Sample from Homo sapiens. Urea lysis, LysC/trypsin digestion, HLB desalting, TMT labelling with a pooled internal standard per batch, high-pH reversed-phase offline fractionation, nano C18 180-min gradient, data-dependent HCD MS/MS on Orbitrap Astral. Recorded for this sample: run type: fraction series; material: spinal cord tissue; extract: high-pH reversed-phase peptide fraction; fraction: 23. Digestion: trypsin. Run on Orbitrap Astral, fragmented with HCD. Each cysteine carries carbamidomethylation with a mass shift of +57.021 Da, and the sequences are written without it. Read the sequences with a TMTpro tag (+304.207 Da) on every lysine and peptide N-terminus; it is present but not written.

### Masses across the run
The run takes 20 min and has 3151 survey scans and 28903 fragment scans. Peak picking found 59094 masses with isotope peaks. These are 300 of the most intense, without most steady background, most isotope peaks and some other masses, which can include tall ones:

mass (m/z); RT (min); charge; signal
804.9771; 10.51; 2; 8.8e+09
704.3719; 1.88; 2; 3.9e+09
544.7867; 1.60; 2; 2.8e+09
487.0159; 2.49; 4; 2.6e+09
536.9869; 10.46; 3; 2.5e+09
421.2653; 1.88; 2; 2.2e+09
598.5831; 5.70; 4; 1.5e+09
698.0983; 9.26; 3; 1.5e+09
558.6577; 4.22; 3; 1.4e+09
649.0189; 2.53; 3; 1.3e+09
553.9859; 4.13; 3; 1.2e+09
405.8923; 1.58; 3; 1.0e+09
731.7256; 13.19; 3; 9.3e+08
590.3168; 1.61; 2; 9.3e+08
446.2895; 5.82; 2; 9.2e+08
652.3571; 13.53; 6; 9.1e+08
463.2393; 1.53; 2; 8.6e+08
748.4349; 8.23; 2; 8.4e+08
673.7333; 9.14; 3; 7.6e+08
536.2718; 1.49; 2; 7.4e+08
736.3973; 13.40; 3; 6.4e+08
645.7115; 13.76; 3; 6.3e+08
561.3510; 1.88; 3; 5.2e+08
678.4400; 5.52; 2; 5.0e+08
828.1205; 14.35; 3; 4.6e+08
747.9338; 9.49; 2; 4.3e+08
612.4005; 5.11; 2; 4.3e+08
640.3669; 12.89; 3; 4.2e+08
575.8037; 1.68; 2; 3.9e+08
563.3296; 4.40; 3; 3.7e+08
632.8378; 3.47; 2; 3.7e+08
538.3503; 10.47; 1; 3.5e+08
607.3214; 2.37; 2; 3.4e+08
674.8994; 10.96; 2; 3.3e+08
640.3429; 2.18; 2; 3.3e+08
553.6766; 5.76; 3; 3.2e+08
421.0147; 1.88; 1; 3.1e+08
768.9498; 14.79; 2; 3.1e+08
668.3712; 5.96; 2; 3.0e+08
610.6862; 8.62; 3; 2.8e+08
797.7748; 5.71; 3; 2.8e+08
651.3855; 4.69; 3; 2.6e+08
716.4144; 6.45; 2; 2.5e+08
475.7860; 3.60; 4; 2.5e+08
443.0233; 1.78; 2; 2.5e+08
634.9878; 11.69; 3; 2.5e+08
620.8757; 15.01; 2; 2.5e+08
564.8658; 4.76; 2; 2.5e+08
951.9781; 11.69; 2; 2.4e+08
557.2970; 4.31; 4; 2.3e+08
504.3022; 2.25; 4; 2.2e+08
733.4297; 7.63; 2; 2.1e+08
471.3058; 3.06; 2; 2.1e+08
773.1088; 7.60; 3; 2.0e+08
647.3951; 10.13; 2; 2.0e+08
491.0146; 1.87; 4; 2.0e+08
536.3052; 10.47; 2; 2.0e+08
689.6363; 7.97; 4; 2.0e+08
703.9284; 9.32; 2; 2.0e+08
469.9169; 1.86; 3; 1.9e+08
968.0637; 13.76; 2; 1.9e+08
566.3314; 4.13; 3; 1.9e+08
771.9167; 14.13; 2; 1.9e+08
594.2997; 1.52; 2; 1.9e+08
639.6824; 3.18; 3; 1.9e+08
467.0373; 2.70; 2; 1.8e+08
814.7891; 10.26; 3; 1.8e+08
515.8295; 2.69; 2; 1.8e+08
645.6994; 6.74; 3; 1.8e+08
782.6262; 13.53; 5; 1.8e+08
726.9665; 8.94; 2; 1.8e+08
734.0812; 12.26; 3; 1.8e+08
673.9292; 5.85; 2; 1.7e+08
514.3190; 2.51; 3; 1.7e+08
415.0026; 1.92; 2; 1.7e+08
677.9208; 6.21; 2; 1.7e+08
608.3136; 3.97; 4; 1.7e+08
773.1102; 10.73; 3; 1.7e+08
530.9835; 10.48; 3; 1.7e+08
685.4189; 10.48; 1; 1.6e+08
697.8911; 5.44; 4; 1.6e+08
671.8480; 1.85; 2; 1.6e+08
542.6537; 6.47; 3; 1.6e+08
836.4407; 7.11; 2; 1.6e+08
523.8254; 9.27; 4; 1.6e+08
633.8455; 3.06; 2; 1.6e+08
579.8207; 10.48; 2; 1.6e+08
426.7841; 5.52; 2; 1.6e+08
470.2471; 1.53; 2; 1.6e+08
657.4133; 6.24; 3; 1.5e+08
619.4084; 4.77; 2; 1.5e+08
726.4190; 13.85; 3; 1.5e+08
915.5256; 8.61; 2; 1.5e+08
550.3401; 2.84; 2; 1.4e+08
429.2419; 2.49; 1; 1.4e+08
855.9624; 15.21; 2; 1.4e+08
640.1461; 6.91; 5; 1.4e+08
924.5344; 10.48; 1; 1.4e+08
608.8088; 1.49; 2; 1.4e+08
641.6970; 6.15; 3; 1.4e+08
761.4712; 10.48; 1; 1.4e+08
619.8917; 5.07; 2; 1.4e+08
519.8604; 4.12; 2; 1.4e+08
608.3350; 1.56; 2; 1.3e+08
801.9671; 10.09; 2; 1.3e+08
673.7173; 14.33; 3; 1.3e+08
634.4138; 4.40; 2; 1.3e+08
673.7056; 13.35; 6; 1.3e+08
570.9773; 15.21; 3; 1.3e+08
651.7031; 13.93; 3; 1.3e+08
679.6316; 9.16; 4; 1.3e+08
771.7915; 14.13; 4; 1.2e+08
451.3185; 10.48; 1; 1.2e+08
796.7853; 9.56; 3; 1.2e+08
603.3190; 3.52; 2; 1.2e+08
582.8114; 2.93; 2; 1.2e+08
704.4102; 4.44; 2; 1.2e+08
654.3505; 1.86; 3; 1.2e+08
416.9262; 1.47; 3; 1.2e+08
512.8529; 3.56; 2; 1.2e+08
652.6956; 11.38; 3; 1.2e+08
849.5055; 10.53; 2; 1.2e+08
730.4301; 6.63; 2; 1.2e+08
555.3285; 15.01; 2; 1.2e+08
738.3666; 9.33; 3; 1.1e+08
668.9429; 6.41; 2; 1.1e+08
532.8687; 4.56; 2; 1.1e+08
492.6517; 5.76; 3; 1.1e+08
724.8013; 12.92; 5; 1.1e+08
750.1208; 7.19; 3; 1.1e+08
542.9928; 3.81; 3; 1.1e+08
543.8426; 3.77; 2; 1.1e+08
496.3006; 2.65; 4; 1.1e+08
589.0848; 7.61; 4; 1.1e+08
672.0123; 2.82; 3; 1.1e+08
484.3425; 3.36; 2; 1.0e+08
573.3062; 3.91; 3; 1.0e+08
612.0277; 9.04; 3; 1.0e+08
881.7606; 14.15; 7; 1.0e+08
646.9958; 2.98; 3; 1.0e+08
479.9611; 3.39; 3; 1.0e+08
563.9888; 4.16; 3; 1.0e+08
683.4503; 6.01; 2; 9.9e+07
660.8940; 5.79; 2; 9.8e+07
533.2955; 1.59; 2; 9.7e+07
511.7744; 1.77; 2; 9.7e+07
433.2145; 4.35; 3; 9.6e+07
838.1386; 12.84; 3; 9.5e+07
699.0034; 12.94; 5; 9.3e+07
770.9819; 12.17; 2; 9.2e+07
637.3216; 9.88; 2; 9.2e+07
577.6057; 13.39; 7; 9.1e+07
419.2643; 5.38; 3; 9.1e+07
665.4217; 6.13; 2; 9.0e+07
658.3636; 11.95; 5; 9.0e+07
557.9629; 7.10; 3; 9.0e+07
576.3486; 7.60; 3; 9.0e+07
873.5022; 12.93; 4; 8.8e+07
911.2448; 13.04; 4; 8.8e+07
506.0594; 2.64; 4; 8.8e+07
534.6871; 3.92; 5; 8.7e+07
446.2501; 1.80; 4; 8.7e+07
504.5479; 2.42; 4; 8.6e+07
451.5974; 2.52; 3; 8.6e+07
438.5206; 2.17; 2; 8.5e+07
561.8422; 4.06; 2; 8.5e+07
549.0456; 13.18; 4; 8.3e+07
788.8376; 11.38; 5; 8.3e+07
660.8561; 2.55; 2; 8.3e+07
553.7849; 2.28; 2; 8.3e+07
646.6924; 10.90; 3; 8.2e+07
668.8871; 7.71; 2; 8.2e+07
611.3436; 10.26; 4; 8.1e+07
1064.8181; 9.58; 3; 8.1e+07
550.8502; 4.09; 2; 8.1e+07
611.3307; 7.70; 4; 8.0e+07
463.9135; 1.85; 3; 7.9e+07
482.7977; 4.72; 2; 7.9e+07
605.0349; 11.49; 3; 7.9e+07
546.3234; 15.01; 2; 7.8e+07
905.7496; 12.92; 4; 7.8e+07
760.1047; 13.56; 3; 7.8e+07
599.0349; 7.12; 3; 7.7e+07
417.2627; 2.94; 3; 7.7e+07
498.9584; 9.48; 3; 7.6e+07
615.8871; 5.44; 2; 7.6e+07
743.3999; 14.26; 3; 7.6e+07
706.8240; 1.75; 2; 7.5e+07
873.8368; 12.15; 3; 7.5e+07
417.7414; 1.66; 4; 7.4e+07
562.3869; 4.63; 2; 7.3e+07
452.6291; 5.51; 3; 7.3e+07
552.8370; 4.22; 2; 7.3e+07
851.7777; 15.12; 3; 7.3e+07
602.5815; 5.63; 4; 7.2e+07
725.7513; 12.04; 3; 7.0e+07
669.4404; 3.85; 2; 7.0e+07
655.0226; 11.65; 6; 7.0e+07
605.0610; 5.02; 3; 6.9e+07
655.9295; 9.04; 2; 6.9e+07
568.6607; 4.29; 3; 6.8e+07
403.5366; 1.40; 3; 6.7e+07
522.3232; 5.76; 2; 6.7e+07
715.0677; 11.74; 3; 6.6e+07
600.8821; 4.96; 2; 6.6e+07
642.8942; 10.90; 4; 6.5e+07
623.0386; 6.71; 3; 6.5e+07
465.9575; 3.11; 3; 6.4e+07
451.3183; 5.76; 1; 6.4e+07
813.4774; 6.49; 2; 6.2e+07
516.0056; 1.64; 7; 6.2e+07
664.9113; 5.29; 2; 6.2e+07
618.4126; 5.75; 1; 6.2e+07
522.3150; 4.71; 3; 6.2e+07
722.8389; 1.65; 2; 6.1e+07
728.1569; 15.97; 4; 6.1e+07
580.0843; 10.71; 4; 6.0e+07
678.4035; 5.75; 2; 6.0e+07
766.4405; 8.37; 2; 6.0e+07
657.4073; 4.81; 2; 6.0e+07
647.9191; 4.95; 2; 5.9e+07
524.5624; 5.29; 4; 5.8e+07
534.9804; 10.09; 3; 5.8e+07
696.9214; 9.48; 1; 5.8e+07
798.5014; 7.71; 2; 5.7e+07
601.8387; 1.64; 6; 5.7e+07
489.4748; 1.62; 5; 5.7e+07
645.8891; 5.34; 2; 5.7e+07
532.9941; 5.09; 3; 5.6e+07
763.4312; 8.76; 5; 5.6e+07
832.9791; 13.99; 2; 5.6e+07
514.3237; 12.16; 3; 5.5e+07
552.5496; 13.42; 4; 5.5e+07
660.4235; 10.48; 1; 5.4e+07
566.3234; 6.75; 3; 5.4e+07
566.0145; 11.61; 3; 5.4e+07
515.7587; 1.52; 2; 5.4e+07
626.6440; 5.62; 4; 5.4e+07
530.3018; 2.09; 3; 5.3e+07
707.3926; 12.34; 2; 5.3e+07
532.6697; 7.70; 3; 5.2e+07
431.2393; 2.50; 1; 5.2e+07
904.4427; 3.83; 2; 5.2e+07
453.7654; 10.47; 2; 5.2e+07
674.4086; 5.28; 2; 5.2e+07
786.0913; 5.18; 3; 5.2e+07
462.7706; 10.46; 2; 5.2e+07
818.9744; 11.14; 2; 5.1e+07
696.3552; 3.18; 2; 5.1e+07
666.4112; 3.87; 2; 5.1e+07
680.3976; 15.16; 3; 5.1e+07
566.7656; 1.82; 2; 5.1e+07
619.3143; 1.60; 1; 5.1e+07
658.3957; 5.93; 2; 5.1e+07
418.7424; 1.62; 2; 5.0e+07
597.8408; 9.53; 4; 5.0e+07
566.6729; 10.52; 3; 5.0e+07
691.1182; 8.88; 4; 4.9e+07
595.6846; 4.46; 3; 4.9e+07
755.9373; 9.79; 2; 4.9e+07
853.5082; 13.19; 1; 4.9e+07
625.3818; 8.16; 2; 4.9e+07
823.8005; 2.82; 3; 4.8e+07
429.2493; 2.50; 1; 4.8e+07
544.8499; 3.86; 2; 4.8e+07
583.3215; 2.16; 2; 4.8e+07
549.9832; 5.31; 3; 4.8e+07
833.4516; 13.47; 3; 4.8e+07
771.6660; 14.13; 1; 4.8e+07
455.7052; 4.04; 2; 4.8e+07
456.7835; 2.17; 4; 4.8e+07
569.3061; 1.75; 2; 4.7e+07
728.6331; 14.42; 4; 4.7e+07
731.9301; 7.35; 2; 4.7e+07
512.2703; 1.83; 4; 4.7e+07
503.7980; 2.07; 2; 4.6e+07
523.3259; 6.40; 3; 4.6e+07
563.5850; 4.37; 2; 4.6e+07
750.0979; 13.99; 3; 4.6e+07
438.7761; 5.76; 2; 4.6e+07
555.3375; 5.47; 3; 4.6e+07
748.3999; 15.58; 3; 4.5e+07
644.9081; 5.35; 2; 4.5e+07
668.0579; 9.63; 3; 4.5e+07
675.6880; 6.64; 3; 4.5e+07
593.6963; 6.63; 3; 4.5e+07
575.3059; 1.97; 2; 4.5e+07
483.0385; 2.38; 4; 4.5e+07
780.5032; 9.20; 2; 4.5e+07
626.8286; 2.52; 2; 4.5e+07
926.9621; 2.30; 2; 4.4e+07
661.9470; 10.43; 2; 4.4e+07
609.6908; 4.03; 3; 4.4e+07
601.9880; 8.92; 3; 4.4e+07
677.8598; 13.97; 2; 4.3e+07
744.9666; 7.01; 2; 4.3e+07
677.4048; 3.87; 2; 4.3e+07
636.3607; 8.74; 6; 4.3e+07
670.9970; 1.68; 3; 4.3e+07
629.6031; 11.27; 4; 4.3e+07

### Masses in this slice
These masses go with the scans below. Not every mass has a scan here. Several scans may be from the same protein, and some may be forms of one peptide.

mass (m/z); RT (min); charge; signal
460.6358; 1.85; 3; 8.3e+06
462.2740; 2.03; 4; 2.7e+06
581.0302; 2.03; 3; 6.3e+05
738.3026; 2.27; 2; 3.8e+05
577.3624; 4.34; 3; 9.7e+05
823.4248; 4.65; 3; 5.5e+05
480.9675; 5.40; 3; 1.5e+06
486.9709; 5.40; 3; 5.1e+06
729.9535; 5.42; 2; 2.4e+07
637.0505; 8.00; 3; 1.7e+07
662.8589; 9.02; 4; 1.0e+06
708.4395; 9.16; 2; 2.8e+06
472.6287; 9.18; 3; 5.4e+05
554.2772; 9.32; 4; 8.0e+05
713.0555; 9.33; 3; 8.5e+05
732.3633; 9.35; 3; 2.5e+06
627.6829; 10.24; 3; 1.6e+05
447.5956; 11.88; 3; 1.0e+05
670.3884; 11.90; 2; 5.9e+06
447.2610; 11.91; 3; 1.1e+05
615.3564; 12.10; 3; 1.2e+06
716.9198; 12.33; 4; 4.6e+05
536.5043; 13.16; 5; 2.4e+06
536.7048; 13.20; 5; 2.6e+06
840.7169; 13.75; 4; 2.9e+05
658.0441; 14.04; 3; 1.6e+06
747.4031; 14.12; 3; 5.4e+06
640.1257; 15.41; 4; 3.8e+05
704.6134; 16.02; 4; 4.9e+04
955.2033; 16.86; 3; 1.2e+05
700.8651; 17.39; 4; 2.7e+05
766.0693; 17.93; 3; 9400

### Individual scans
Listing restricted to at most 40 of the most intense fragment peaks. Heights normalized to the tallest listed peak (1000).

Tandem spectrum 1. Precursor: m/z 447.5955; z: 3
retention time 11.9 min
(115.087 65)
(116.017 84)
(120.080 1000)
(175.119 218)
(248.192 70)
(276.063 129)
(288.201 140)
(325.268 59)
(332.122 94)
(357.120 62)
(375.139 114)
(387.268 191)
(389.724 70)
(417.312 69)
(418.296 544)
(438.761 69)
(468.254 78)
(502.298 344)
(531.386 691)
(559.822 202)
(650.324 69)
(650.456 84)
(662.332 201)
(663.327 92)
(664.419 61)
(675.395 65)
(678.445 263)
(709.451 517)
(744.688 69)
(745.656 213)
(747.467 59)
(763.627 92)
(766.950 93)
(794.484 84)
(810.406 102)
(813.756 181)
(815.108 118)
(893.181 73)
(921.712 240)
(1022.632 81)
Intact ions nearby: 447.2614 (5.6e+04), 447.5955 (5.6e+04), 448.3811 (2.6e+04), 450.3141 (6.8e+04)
Ions assigned:
y1 175.119
y2 288.201
y3 387.268
y4 502.298
y5 662.332
b1 418.296
b2 531.386
b3 678.445
a3 650.456
CD internal 276.063
immonium F 120.080
Top candidate: ILFCDVLR at M+1, probability 99%
From: 1-phosphatidylinositol 4,5-bisphosphate phosphodiesterase delta-1 (PLCD1, P51178)

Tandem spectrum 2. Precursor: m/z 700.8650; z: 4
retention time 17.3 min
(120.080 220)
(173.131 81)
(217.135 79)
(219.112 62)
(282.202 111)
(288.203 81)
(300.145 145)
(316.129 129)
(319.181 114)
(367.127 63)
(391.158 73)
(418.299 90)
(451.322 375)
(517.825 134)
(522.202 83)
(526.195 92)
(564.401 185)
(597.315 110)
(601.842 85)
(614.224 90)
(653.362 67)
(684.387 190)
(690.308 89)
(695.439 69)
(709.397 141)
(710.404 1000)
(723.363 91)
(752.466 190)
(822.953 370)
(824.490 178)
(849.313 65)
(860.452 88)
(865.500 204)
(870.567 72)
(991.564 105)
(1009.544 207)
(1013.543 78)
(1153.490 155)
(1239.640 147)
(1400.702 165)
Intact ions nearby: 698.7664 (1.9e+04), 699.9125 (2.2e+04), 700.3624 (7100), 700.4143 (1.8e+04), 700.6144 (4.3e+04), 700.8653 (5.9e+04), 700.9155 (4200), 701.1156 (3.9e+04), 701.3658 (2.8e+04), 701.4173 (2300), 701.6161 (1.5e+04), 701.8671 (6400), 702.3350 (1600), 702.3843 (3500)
Ions assigned:
y1 451.322
y2 564.401
y3 695.439
y4 752.466
b2 597.315
b3 710.404
b6 1009.544
y6-NH3 1013.543
AF internal 219.112
FEN internal 391.158
FENM internal 522.202
immonium F 120.080
Top candidate: EYIIEGFENMPAAFMGMLK at M+1, probability 90%
From: Prostaglandin reductase 1 (PTGR1, Q14914)

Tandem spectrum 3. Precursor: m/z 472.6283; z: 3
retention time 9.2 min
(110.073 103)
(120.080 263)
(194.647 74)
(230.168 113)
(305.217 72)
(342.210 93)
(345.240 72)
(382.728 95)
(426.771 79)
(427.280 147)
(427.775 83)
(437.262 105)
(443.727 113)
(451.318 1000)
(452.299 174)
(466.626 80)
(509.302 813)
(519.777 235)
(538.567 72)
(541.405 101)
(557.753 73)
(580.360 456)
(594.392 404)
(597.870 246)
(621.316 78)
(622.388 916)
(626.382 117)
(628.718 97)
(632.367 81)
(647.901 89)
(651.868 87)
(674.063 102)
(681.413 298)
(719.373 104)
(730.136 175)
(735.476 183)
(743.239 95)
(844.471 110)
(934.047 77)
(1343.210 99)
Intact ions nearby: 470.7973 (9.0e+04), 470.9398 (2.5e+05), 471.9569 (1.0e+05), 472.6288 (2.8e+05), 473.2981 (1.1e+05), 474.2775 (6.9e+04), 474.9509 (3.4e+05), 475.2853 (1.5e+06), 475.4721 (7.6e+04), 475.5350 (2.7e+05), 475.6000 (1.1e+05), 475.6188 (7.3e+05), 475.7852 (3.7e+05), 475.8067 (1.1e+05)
Ions assigned:
y1 451.318
y2 580.360
y3 681.413
b2 509.302
b3 622.388
b4 735.476
a3 594.392
parent-H2O 3+ 466.626
immonium F 120.080
Top candidate: FGILTEK, probability 95%
From: Electron transfer flavoprotein-ubiquinone oxidoreductase, mitochondrial (ETFDH, Q16134)

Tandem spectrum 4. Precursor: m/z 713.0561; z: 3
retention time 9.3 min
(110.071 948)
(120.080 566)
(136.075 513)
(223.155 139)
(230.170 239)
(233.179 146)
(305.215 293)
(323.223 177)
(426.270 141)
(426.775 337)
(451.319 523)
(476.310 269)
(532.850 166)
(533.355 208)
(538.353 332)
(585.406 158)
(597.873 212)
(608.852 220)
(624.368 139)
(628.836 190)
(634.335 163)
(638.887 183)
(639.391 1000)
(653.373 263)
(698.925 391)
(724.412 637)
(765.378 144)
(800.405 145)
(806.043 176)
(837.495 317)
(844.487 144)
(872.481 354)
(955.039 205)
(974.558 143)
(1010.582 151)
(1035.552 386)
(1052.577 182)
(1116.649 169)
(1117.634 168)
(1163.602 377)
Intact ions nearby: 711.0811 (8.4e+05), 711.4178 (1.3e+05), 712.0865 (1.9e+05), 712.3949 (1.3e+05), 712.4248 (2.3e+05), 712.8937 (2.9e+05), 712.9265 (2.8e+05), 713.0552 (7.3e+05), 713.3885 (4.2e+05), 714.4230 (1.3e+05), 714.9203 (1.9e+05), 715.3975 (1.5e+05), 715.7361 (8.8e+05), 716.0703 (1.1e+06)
Ions assigned:
y1 451.319
y2 538.353
y3 653.373
y4 724.412
y5 837.495
y6 974.558
b3 624.368
b5 872.481
b6 1035.552
b7 1163.602
b11 2+ 800.405
a5 844.487
immonium H 110.071
immonium F 120.080
immonium Y 136.075
cleaved tag 305.215
Top candidate: FATTFYQHLADSK, probability 99%
From: Antithrombin-III (SERPINC1, P01008)

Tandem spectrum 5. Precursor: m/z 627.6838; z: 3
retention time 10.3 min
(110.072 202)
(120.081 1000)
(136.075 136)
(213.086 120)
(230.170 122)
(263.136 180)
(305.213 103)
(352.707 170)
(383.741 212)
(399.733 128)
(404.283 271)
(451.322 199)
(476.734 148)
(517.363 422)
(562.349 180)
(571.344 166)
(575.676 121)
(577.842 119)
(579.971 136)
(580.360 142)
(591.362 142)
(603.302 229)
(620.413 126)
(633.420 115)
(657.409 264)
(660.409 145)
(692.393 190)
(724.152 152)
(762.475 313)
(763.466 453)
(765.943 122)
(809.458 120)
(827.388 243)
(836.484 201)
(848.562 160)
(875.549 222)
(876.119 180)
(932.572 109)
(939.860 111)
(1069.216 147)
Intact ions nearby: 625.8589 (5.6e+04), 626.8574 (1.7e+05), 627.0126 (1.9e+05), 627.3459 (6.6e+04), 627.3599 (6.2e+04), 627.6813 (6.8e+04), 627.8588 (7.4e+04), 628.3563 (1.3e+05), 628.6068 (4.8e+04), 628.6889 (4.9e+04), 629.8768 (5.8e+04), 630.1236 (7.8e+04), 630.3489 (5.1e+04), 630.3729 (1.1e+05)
Ions assigned:
y1 451.322
y2 580.360
b1 404.283
b2 517.363
y2-H2O 562.349
immonium F 120.081
immonium Y 136.075
cleaved tag 305.213
Top candidate: VLYSCVFGAEK, probability 90%
From: AP-5 complex subunit sigma-1 (AP5S1, Q9NUS5)

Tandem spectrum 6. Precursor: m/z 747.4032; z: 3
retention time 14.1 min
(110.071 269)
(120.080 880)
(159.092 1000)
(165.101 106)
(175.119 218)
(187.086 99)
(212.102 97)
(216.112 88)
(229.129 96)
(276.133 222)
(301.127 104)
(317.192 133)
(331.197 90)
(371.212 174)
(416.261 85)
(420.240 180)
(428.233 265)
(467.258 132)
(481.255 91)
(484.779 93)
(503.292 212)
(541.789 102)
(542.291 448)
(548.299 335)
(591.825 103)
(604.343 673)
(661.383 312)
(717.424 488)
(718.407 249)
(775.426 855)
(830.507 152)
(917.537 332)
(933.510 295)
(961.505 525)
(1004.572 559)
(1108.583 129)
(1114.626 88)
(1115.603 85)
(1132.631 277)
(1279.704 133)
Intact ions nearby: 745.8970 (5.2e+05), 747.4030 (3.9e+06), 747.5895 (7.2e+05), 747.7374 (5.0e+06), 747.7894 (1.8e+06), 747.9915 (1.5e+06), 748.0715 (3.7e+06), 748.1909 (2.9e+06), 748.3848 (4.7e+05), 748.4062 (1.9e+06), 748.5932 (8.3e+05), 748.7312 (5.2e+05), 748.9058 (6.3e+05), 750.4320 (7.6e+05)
Ions assigned:
y1 175.119
y3 317.192
y4 416.261
y5 503.292
y6 604.343
y7 717.424
y8 830.507
y9 917.537
y10 1004.572
y11 1132.631
y12 1279.704
b1 420.240
b2 548.299
b3 661.383
b4 718.407
b5 775.426
b6 961.505
b7 1108.583
y2-NH3 229.129
y11-H2O 1114.626
y11-NH3 1115.603
a6 933.510
FQ internal 276.133
GGW internal 301.127
immonium F 120.080
immonium W 159.092
Top candidate: DQLGGWFQSSLLTSVAAR, probability 99%
From: Isoleucine--tRNA ligase, mitochondrial (IARS2, Q9NSE4)

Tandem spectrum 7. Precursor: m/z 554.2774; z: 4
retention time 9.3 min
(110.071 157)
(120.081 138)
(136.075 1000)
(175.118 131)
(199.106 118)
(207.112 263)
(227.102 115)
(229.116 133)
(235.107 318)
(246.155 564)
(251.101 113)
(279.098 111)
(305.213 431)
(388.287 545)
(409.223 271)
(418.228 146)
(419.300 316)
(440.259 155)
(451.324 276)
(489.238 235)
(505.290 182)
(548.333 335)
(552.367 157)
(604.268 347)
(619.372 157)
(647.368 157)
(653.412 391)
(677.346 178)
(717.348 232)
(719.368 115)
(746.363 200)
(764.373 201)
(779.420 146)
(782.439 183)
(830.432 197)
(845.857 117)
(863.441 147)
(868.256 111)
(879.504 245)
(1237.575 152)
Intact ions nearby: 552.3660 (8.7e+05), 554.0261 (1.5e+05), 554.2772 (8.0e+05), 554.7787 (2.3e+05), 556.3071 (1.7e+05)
Ions assigned:
y1 175.118
y2 246.155
y4 489.238
y5 604.268
y6 717.348
y7 830.432
y10 1237.575
b2 505.290
b4 677.346
b5 764.373
b6 863.441
b5-H2O 746.363
immonium Y 136.075
cleaved tag 305.213
Top candidate: AEDGSVIDYELIDQDAR at M+1, probability 99%
From: Annexin A2 (ANXA2, P07355)

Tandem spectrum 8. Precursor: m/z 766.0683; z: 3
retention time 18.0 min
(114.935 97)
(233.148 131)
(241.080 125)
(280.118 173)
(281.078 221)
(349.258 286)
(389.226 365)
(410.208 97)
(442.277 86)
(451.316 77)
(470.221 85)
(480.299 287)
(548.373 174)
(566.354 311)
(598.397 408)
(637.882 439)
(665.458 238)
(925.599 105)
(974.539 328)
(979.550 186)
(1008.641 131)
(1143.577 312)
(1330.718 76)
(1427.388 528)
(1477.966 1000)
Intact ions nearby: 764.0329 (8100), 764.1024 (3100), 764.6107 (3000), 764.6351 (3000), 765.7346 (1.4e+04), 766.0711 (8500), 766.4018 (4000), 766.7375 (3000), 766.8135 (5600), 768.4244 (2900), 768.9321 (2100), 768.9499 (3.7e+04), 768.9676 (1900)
Ions assigned: -
Top candidate: no peptide assigned

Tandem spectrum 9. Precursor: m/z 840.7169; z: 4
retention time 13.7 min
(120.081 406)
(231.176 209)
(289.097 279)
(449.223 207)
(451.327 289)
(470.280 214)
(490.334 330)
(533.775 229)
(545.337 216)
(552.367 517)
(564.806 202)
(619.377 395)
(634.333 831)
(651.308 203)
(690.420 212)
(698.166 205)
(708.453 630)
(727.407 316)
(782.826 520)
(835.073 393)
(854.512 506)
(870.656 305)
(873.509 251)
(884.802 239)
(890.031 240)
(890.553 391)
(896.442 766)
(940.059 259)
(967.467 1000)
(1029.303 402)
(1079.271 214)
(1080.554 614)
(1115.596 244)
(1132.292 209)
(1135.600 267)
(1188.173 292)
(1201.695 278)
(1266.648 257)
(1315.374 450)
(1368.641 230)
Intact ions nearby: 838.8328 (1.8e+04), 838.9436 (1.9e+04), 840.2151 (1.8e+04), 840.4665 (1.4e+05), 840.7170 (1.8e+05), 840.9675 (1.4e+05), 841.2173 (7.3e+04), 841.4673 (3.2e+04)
Ions assigned:
y1 451.327
y2 552.367
y4 708.453
y8 2+ 545.337
y11 2+ 854.512
y12 2+ 890.031
b3 634.333
b5 896.442
b6 967.467
b7 1080.554
b9 1368.641
b15 2+ 1135.600
y9-NH3 1201.695
y17-NH3 2+ 1188.173
CQ internal 289.097
immonium F 120.081
Top candidate: EEAFDAICQLVAGKEPANVGVTK at M+1, probability 99%
From: Tubulin polymerization-promoting protein family member 3 (TPPP3, Q9BW30)

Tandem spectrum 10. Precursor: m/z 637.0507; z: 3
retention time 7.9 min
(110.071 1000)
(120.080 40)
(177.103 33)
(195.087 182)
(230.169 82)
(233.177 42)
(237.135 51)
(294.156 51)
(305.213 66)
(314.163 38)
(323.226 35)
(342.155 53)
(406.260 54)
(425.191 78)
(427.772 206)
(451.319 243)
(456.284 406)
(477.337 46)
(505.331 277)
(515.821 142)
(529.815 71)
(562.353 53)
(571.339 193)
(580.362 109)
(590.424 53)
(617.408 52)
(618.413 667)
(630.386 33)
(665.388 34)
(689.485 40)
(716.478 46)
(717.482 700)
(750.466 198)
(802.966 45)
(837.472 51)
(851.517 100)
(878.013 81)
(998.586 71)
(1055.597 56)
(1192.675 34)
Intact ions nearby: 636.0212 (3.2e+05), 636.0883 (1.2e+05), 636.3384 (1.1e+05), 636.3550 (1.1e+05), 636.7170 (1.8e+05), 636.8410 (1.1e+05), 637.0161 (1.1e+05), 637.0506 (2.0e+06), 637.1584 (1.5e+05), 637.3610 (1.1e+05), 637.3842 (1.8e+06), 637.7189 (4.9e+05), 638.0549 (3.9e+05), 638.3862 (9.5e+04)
Ions assigned:
y1 451.319
y2 580.362
y4 750.466
y5 851.517
y6 998.586
y7 1055.597
y8 1192.675
b1 406.260
b2 505.331
b3 618.413
b4 717.482
b5 2+ 427.772
b6 2+ 456.284
b7 2+ 529.815
b10 2+ 665.388
y2-H2O 562.353
b8-H2O 2+ 571.339
a2 477.337
a3 590.424
a4 689.485
HG internal 195.087
VH internal 237.135
VHG internal 294.156
HGF internal 342.155
immonium H 110.071
immonium F 120.080
cleaved tag 305.213
Top candidate: TVIVHGFTLGEK, probability 99%
From: Isoleucine--tRNA ligase, mitochondrial (IARS2, Q9NSE4)

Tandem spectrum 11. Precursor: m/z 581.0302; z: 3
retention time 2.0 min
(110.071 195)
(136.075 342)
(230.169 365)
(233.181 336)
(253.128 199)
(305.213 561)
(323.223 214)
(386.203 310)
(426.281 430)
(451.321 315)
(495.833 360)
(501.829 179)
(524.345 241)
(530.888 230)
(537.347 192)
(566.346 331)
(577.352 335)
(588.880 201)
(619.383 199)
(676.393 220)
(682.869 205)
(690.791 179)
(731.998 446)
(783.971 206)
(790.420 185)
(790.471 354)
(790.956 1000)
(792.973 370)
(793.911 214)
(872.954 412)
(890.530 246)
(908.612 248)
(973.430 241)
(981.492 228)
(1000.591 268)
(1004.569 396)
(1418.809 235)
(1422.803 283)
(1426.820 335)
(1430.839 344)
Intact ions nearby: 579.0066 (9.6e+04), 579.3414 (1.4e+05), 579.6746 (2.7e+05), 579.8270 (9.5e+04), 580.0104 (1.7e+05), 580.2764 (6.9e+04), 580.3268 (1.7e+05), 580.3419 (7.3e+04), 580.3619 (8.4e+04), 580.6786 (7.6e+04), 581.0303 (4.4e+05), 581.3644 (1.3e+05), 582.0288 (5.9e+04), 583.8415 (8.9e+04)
Ions assigned:
y1 451.321
y2 566.346
y5 890.530
y6 1004.569
b2 2+ 426.281
b4 2+ 524.345
y3-H2O 676.393
cleaved tag 305.213
Top candidate: KNPVQDK, probability 99%
From: Intermembrane lipid transfer protein VPS13C (VPS13C, Q709C8)

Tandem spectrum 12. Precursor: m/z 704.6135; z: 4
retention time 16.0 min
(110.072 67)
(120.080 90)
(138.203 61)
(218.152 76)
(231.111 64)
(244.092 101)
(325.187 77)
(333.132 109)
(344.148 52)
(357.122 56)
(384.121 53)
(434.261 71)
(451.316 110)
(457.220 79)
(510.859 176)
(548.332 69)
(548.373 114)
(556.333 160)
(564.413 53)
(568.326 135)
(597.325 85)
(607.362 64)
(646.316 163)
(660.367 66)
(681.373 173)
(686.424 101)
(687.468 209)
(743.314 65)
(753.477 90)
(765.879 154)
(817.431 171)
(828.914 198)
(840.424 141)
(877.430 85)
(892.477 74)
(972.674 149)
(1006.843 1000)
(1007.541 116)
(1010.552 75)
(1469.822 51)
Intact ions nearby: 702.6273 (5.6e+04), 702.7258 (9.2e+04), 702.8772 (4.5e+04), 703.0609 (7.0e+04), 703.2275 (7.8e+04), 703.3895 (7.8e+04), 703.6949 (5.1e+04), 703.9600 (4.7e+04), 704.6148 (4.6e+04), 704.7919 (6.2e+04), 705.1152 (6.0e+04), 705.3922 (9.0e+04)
Ions assigned:
y1 451.316
y2 564.413
y11 2+ 765.879
b1 434.261
b2 597.325
immonium F 120.080
Top candidate: EYIIEGFENMPAAFM[+15.9949]GMLK, probability 45%; else EYIIEGFENMPAAFMGM[+15.9949]LK, probability 40%
Too few site-determining ions to place the modification firmly.
From: Prostaglandin reductase 1 (PTGR1, Q14914)

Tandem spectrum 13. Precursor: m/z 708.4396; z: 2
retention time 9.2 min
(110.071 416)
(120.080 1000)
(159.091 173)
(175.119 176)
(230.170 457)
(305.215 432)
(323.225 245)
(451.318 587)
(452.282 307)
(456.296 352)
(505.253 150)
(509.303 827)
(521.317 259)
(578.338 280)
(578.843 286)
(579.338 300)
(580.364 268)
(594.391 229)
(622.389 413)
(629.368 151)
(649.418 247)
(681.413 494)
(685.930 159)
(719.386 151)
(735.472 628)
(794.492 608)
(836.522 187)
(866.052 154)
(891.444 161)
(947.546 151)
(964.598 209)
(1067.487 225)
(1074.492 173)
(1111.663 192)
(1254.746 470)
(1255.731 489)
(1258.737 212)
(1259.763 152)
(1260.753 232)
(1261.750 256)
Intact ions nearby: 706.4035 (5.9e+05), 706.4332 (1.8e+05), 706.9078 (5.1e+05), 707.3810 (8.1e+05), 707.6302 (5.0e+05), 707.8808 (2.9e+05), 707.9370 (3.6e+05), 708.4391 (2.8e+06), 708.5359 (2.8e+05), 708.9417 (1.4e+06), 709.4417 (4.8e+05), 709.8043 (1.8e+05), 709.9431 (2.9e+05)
The same neutral mass as scan 3, at another charge and at about the same time. The peaks in common include that scan's b2, b3, b4, y1, y2 and y3.
Ions assigned:
y1 451.318
y2 580.364
y3 681.413
y4 794.492
y6 964.598
b1 452.282
b2 509.303
b3 622.389
b4 735.472
b5 836.522
b6-H2O 947.546
a3 594.391
immonium F 120.080
cleaved tag 305.215
Top candidate: FGILTEK, probability 99%
From: Electron transfer flavoprotein-ubiquinone oxidoreductase, mitochondrial (ETFDH, Q16134)

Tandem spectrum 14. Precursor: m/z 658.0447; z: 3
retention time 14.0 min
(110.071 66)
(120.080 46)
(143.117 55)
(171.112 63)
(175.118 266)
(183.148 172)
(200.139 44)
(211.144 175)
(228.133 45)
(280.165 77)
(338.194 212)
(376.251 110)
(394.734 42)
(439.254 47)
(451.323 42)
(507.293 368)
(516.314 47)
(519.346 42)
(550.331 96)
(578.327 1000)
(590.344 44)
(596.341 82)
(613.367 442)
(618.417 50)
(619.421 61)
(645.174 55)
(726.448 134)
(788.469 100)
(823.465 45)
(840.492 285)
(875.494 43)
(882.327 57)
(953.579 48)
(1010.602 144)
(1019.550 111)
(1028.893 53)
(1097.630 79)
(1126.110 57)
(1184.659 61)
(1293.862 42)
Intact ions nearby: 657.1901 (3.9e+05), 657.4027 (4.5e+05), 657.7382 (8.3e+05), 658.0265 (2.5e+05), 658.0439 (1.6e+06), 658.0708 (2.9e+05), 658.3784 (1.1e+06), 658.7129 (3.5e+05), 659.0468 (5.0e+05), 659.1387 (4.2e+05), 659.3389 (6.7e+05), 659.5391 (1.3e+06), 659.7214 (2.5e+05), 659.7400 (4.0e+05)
Ions assigned:
y1 175.118
y4 516.314
y5 613.367
y6 726.448
y7 840.492
y8 953.579
y9 1010.602
y10 1097.630
y11 1184.659
b1 376.251
b2 507.293
b3 578.327
b5 788.469
b6 875.494
b8 1019.550
y5-NH3 596.341
y7-NH3 823.465
a3 550.331
GI-CO internal 143.117
GI internal 171.112
PL-CO internal 183.148
IN-CO internal 200.139
PL internal 211.144
IN internal 228.133
PLLD internal 439.254
Top candidate: AMAPLSSGINLPLLDR, probability 99%
From: Ephrin type-B receptor 2 (EPHB2, P29323)

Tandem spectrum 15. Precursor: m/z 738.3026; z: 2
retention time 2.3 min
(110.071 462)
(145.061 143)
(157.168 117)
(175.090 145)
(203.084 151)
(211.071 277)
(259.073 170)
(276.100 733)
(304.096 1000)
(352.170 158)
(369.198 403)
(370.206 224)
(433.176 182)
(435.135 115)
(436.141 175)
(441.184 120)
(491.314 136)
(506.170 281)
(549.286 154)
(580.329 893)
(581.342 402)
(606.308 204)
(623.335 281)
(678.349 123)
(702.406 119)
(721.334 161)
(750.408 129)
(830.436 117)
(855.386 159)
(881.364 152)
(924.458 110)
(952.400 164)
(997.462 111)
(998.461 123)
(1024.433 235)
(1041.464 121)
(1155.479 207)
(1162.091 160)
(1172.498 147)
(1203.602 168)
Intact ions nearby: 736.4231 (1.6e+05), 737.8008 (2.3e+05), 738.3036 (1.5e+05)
Ions assigned: -
Top candidate: none found

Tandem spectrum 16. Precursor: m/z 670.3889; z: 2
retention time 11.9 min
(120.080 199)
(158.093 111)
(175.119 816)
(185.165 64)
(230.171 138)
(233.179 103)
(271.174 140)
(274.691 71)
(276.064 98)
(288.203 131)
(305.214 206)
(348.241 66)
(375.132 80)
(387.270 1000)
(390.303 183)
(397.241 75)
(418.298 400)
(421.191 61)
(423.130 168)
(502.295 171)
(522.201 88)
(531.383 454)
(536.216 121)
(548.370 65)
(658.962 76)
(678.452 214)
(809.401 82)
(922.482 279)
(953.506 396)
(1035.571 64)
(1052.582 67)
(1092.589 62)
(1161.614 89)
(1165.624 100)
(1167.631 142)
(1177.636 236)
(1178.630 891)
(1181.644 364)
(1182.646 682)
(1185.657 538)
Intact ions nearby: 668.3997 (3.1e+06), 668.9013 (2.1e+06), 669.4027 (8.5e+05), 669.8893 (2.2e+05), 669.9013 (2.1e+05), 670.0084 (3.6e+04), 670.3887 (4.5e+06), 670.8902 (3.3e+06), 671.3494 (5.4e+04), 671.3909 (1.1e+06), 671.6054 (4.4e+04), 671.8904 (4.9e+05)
Ions assigned:
y1 175.119
y2 288.203
y3 387.270
y4 502.295
y6 809.401
y7 922.482
b1 418.298
b2 531.383
b3 678.452
b5 953.506
b6 1052.582
y1-NH3 158.093
y2-NH3 271.174
a1 390.303
CD internal 276.064
CDV internal 375.132
LFC internal 421.191
FCD internal 423.130
FCDV internal 522.201
LFCD internal 536.216
immonium F 120.080
cleaved tag 305.214
Top candidate: ILFCDVLR, probability 99%
From: 1-phosphatidylinositol 4,5-bisphosphate phosphodiesterase delta-1 (PLCD1, P51178)

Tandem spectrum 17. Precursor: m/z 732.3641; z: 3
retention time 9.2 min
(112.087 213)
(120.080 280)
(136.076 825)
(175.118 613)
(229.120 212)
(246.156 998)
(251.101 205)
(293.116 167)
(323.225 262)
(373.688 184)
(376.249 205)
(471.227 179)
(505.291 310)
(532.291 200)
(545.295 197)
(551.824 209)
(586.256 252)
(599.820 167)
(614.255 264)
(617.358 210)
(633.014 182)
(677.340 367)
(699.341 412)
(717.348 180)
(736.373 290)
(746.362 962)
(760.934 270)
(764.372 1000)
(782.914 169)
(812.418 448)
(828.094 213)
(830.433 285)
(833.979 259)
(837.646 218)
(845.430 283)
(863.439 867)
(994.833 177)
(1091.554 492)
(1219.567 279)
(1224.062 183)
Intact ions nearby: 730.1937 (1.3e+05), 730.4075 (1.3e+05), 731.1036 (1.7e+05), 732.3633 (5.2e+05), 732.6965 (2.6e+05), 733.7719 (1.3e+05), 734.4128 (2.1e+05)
Ions assigned: -
Top candidate: not identified

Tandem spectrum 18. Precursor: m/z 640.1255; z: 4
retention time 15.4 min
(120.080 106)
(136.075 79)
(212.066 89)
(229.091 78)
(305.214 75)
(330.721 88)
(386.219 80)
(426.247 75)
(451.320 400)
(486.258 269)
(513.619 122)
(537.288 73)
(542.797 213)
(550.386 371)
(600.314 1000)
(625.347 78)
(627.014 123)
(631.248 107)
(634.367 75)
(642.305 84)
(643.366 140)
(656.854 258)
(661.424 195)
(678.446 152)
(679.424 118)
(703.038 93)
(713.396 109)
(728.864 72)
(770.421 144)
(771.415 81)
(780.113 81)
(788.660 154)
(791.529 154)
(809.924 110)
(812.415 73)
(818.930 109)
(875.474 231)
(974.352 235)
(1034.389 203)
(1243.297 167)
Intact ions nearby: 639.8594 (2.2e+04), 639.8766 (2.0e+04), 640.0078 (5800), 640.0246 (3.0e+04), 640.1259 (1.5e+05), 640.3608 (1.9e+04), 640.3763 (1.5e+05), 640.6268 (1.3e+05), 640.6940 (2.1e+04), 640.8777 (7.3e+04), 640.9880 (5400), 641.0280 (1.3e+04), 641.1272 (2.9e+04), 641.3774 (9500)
Ions assigned:
y1 451.320
y2 550.386
y3 678.446
y4 791.529
b3 634.367
b4 2+ 386.219
b6 2+ 486.258
b7 2+ 542.797
b8 2+ 600.314
b9 2+ 656.854
b10 2+ 713.396
b11 2+ 770.421
y3-NH3 661.424
b12-NH3 2+ 818.930
b13-NH3 2+ 875.474
NN internal 229.091
cleaved tag 305.214
Top candidate: EISHEAIDLINNLLQVK, probability 99%
From: Serine/threonine-protein kinase D1 (PRKD1, Q15139)

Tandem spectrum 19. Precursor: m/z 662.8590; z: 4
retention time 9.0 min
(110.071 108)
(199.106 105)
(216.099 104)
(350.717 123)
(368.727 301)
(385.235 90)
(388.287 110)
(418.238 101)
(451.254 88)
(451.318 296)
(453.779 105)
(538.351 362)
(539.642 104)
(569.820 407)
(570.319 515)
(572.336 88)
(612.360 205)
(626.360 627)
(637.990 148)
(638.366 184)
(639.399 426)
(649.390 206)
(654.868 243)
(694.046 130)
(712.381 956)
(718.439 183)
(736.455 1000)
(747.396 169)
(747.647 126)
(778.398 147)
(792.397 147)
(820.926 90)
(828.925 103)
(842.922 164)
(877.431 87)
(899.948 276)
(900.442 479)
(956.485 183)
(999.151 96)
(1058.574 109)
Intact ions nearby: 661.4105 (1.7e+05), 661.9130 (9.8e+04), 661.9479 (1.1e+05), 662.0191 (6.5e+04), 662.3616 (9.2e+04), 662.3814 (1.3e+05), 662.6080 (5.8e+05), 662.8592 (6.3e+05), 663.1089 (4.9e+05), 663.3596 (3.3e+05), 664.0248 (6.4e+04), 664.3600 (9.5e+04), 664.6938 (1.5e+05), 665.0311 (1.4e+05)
Ions assigned:
y1 451.318
y2 538.351
y3 639.399
y4 736.455
y4 2+ 368.727
b4 2+ 418.238
b7 2+ 569.820
b8 2+ 626.360
b9 2+ 654.868
b10 2+ 712.381
b11 2+ 792.397
b12 2+ 842.922
b13 2+ 899.948
b14 2+ 956.485
y4-H2O 718.439
PT internal 199.106
TN internal 216.099
b7 2+ 13C 570.319
b13 2+ 13C 900.442
Top candidate: RYPNVFGIGDCTNLPTSK at M+1, probability 99%
From: Sulfide:quinone oxidoreductase, mitochondrial (SQOR, Q9Y6N5)

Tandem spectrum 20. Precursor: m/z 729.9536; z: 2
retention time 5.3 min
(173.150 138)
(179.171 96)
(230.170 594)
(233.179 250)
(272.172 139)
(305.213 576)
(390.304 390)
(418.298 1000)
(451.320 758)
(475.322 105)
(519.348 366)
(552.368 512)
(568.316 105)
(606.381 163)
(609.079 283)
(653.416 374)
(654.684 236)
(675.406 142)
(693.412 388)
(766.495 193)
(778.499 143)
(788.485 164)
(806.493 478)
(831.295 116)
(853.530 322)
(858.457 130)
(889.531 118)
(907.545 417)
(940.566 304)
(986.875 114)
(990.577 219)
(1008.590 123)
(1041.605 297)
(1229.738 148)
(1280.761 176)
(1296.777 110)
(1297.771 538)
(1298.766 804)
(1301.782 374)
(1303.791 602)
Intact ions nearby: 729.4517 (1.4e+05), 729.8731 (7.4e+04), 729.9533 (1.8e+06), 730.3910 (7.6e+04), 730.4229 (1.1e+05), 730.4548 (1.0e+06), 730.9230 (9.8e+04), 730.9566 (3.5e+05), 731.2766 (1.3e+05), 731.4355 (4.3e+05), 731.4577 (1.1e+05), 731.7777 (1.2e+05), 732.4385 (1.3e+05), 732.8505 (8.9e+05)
Ions assigned:
y1 451.320
y2 552.368
y3 653.416
y4 766.495
y5 853.530
y6 940.566
y7 1041.605
b1 418.298
b2 519.348
b3 606.381
b4 693.412
b5 806.493
b6 907.545
b7 1008.590
b4-H2O 675.406
b5-H2O 788.485
b6-H2O 889.531
b7-H2O 990.577
a1 390.304
a5 778.499
cleaved tag 305.213
Top candidate: LTSSLTTK, probability 90%; else LTSSITTK, probability 10%
The sequence fits with Ile and with Leu.
From: Cytochrome b-c1 complex subunit 2, mitochondrial (UQCRC2, P22695) (or a close relative)

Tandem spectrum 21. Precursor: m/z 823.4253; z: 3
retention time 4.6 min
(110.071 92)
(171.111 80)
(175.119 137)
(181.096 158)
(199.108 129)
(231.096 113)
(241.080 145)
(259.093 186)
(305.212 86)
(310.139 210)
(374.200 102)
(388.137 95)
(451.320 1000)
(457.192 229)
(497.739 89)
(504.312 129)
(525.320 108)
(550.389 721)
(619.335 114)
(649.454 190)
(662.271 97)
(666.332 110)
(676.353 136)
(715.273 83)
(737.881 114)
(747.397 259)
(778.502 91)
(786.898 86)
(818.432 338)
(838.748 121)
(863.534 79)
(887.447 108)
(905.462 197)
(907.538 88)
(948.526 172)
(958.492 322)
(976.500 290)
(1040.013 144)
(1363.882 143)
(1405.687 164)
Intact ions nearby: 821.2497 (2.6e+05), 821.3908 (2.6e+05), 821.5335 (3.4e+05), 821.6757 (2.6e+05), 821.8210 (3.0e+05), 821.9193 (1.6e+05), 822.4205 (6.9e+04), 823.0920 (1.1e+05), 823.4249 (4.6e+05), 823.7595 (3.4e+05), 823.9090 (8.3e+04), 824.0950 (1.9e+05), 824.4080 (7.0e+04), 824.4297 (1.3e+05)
Ions assigned:
y1 451.320
y2 550.389
y3 649.454
y4 778.502
y5 907.538
b2 504.312
b3 619.335
b4 676.353
b5 747.397
b6 818.432
b7 905.462
b8 976.500
y10-H2O 2+ 737.881
b7-H2O 887.447
b8-H2O 958.492
PT-CO internal 171.111
PT-H2O internal 181.096
PT internal 199.108
TE internal 231.096
EE-H2O internal 241.080
EE internal 259.093
EEE internal 388.137
PTEE internal 457.192
PTEEEE internal 715.273
cleaved tag 305.212
Top candidate: QADGAASAPTEEEEEVVK, probability 99%
From: FERM, ARHGEF and pleckstrin domain-containing protein 1 (FARP1, Q9Y4F1)

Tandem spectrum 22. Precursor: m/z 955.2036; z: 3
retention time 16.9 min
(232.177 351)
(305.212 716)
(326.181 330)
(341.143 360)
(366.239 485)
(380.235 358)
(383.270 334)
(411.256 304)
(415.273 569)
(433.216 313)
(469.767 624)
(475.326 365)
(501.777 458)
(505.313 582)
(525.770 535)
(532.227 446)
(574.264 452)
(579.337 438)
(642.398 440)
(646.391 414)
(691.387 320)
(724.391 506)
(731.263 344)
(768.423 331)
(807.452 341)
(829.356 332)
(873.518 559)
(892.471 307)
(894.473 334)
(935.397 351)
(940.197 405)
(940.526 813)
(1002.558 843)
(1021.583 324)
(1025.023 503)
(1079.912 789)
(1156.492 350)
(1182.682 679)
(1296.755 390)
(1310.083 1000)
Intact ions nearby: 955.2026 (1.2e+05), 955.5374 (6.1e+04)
Ions assigned:
y5 579.337
y8 940.526
y10 1182.682
b2 475.326
b4 646.391
b6 873.518
b7 1002.558
y3-NH3 326.181
Top candidate: AVGNINELPENILLELFTHVPAR, probability 90%
From: F-box only protein 44 (FBXO44, Q9H4M3)

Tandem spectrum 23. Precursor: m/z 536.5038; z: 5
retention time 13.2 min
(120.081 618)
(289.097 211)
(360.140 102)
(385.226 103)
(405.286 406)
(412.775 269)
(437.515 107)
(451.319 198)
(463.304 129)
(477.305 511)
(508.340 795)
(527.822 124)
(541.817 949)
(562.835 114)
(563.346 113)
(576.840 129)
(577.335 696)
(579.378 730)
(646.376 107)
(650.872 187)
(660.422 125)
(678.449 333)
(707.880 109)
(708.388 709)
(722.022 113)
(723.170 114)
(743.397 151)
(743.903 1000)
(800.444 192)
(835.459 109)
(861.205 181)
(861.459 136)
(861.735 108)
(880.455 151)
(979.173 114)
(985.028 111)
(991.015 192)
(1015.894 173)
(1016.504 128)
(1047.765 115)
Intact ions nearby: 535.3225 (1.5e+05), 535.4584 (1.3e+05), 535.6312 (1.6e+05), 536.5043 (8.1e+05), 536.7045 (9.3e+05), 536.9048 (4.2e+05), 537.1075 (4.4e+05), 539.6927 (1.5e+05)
Ions assigned:
y1 451.319
y2 508.340
y3 579.378
y4 678.449
b2 2+ 412.775
b3 2+ 477.305
b4 2+ 541.817
b5 2+ 577.335
b6 2+ 650.872
b7 2+ 708.388
b8 2+ 743.903
b9 2+ 800.444
b10 2+ 880.455
CQ internal 289.097
immonium F 120.081
Top candidate: SKEEAFDAICQLVAGK, probability 99%
From: Tubulin polymerization-promoting protein family member 3 (TPPP3, Q9BW30)

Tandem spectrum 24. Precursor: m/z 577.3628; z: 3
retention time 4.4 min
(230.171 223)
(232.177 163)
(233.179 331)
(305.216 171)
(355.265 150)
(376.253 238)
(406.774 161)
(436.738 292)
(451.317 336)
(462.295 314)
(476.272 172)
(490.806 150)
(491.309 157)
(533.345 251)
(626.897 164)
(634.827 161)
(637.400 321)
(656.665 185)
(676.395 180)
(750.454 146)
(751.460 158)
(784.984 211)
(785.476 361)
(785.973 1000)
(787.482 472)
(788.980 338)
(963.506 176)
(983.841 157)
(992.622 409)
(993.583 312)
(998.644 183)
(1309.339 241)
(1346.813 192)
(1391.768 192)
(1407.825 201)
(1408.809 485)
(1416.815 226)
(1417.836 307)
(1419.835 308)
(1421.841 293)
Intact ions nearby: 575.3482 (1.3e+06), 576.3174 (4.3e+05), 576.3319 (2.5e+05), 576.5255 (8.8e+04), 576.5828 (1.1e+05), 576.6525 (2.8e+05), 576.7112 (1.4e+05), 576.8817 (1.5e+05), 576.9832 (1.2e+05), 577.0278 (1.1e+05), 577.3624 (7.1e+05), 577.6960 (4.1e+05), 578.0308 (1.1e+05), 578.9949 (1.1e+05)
Ions assigned:
y1 451.317
y2 637.400
b3 2+ 462.295
b4 2+ 490.806
cleaved tag 305.216
b4 2+ 13C 491.309
Top candidate: KGEGIWK, probability 90%
From: Protein C3orf33 (C3orf33, Q6P1S2)

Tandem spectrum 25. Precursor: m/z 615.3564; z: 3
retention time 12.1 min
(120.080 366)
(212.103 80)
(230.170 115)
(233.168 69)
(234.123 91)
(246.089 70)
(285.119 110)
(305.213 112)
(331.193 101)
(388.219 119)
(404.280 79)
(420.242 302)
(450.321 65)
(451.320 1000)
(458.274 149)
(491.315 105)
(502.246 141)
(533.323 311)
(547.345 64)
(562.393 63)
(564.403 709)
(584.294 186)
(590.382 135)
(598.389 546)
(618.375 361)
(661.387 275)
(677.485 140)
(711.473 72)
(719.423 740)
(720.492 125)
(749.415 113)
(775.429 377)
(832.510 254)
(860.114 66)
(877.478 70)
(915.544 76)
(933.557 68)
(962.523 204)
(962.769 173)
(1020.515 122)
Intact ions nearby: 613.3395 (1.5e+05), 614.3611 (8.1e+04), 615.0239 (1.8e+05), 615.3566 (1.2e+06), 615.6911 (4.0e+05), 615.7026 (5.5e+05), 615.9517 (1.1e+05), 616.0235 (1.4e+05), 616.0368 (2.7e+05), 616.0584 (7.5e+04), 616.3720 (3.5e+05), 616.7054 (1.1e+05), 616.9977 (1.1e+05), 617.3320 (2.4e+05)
Ions assigned:
y1 451.320
y2 564.403
y3 677.485
b1 420.242
b2 533.323
b3 661.387
b4 775.429
b6 1020.515
NM internal 246.089
immonium F 120.080
cleaved tag 305.213
Top candidate: DIQNMNFLLK, probability 99%
From: Kinectin (KTN1, Q86UP2)

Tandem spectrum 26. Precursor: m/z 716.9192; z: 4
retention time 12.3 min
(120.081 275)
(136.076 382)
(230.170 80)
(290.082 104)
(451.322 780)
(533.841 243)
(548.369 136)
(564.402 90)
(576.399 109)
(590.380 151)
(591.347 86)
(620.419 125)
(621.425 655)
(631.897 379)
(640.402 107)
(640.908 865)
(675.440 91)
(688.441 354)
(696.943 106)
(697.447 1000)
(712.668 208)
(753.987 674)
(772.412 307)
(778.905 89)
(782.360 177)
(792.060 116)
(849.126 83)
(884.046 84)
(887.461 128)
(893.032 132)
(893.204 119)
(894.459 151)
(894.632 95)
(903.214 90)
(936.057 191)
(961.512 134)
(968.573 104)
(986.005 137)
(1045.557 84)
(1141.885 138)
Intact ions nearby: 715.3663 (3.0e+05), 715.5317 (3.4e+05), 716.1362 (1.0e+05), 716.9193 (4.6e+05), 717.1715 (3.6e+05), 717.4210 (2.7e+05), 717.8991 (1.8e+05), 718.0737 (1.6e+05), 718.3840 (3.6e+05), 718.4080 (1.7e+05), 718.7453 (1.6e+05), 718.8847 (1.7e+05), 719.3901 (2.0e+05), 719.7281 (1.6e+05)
Ions assigned:
y1 451.322
y2 564.402
y3 621.425
b4 2+ 533.841
b5 2+ 590.380
b6 2+ 640.908
b7 2+ 697.447
b8 2+ 753.987
b10 2+ 893.032
b6-H2O 2+ 631.897
b7-H2O 2+ 688.441
parent-NH3 4+ 712.668
CE internal 290.082
immonium Y 136.076
Top candidate: KVETITIIYDCEGLGLK, probability 99%
From: SEC14-like protein 2 (SEC14L2, O76054)

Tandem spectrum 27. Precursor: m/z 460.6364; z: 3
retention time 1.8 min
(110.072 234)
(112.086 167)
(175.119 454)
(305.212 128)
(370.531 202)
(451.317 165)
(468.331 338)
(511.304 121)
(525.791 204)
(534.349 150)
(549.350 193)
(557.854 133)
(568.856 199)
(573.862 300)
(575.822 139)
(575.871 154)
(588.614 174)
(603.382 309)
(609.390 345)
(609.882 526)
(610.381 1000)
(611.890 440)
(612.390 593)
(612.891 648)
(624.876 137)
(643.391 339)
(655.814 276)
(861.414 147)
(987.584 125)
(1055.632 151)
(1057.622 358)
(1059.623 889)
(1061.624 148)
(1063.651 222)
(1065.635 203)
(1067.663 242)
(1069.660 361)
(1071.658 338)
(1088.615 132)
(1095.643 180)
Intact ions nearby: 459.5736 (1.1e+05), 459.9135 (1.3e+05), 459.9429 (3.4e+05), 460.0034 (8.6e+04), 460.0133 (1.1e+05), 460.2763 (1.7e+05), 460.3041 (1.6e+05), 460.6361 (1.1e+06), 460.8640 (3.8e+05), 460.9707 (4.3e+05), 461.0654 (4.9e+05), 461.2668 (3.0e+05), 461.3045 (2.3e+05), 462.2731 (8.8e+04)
Ions assigned:
y1 175.119
y6 643.391
b3 2+ 468.331
immonium R-NH3 112.086
cleaved tag 305.212
Top candidate: KVVVNGR, probability 45%
From: RalBP1-associated Eps domain-containing protein 1 (REPS1, Q96D71), if the peptide is right

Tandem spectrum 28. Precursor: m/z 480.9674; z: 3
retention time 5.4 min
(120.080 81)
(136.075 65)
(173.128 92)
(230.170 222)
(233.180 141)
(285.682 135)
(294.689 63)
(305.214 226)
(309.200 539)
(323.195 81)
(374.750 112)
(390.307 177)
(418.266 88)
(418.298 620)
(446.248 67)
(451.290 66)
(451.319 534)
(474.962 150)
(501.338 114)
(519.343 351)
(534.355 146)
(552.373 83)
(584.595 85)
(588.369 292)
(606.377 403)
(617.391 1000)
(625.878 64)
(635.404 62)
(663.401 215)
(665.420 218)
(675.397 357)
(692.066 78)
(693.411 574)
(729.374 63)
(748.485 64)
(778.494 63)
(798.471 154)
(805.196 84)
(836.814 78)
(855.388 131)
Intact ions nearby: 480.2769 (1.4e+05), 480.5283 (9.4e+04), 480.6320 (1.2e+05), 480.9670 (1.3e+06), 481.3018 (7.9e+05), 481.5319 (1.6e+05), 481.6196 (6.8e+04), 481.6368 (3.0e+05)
Relative to scan 20, this peptide measures about 18.01 Da lighter. Shared peaks include that scan's b1, b2, b3, b4 and y1. Shifted by that mass: scan 20's y2 to 534.355, y3 to 635.404, y4 to 748.485.
Ions assigned:
y1 451.319
y2 534.355
y3 635.404
y4 748.485
y4 2+ 374.750
y5 2+ 418.266
b1 418.298
b2 519.343
b3 606.377
b4 693.411
y3-H2O 617.391
y3-H2O 2+ 309.200
b2-H2O 501.338
b3-H2O 588.369
b4-H2O 675.397
a1 390.307
a4 665.420
parent-H2O 3+ 474.962
cleaved tag 305.214
Top candidate: LTSSLTT[-18.0106]K, probability 60%; else LTSSLT[-18.0106]TK, probability 25%; else LTSSITT[-18.0106]K, probability 5%
From: Cytochrome b-c1 complex subunit 2, mitochondrial (UQCRC2, P22695) (or a close relative)

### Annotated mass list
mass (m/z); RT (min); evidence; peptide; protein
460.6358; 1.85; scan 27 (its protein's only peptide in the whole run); KVVVNGR (only a guess); REPS1, if the peptide is right (rests on one peptide)
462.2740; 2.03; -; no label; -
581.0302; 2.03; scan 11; KNPVQDK; VPS13C
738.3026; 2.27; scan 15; no label; -
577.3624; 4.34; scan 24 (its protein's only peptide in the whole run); KGEGIWK; C3orf33 (rests on one peptide)
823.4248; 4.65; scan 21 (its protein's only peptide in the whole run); QADGAASAPTEEEEEVVK; FARP1 (rests on one peptide)
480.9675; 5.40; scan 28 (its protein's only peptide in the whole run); LTSSLTT[-18.0106]K (site uncertain); UQCRC2 (or a close relative) (rests on one peptide)
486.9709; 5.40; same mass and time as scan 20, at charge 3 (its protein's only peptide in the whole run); LTSSLTTK; UQCRC2 (or a close relative) (rests on one peptide)
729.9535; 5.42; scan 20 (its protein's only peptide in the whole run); LTSSLTTK; UQCRC2 (or a close relative) (rests on one peptide)
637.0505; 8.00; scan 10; TVIVHGFTLGEK; IARS2
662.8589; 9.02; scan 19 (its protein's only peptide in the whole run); RYPNVFGIGDCTNLPTSK at M+1; SQOR (rests on one peptide)
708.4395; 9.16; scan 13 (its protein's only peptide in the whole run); FGILTEK; ETFDH (rests on one peptide)
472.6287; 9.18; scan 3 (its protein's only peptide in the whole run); FGILTEK; ETFDH (rests on one peptide)
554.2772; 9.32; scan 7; AEDGSVIDYELIDQDAR at M+1; ANXA2
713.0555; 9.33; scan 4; FATTFYQHLADSK; SERPINC1
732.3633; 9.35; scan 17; no label; -
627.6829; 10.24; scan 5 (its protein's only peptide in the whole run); VLYSCVFGAEK; AP5S1 (rests on one peptide)
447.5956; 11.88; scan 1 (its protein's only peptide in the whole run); ILFCDVLR at M+1; PLCD1 (rests on one peptide)
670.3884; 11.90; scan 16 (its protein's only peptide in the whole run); ILFCDVLR; PLCD1 (rests on one peptide)
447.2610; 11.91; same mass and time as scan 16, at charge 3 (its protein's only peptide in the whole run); ILFCDVLR; PLCD1 (rests on one peptide)
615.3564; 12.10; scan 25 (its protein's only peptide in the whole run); DIQNMNFLLK; KTN1 (rests on one peptide)
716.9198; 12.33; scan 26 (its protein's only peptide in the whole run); KVETITIIYDCEGLGLK; SEC14L2 (rests on one peptide)
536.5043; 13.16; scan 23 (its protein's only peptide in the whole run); SKEEAFDAICQLVAGK; TPPP3 (rests on one peptide)
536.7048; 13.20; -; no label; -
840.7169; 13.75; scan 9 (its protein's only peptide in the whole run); EEAFDAICQLVAGKEPANVGVTK at M+1; TPPP3 (rests on one peptide)
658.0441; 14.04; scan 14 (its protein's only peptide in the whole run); AMAPLSSGINLPLLDR; EPHB2 (rests on one peptide)
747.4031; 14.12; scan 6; DQLGGWFQSSLLTSVAAR; IARS2
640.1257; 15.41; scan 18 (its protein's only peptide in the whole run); EISHEAIDLINNLLQVK; PRKD1 (rests on one peptide)
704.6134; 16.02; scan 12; EYIIEGFENMPAAFM[+15.9949]GMLK (site uncertain); PTGR1
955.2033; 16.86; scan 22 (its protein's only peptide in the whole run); AVGNINELPENILLELFTHVPAR; FBXO44 (rests on one peptide)
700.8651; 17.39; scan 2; EYIIEGFENMPAAFMGMLK at M+1; PTGR1
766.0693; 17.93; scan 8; no label; -

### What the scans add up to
- Scans 6 and 10: 2 peptides of Isoleucine--tRNA ligase, mitochondrial (IARS2, Q9NSE4). These scans cover residues 626-643 and 650-661 of its 1012 residues.
- Scans 9 and 23: 2 peptides of Tubulin polymerization-promoting protein family member 3 (TPPP3, Q9BW30). These scans cover residues 91-115 of its 176 residues.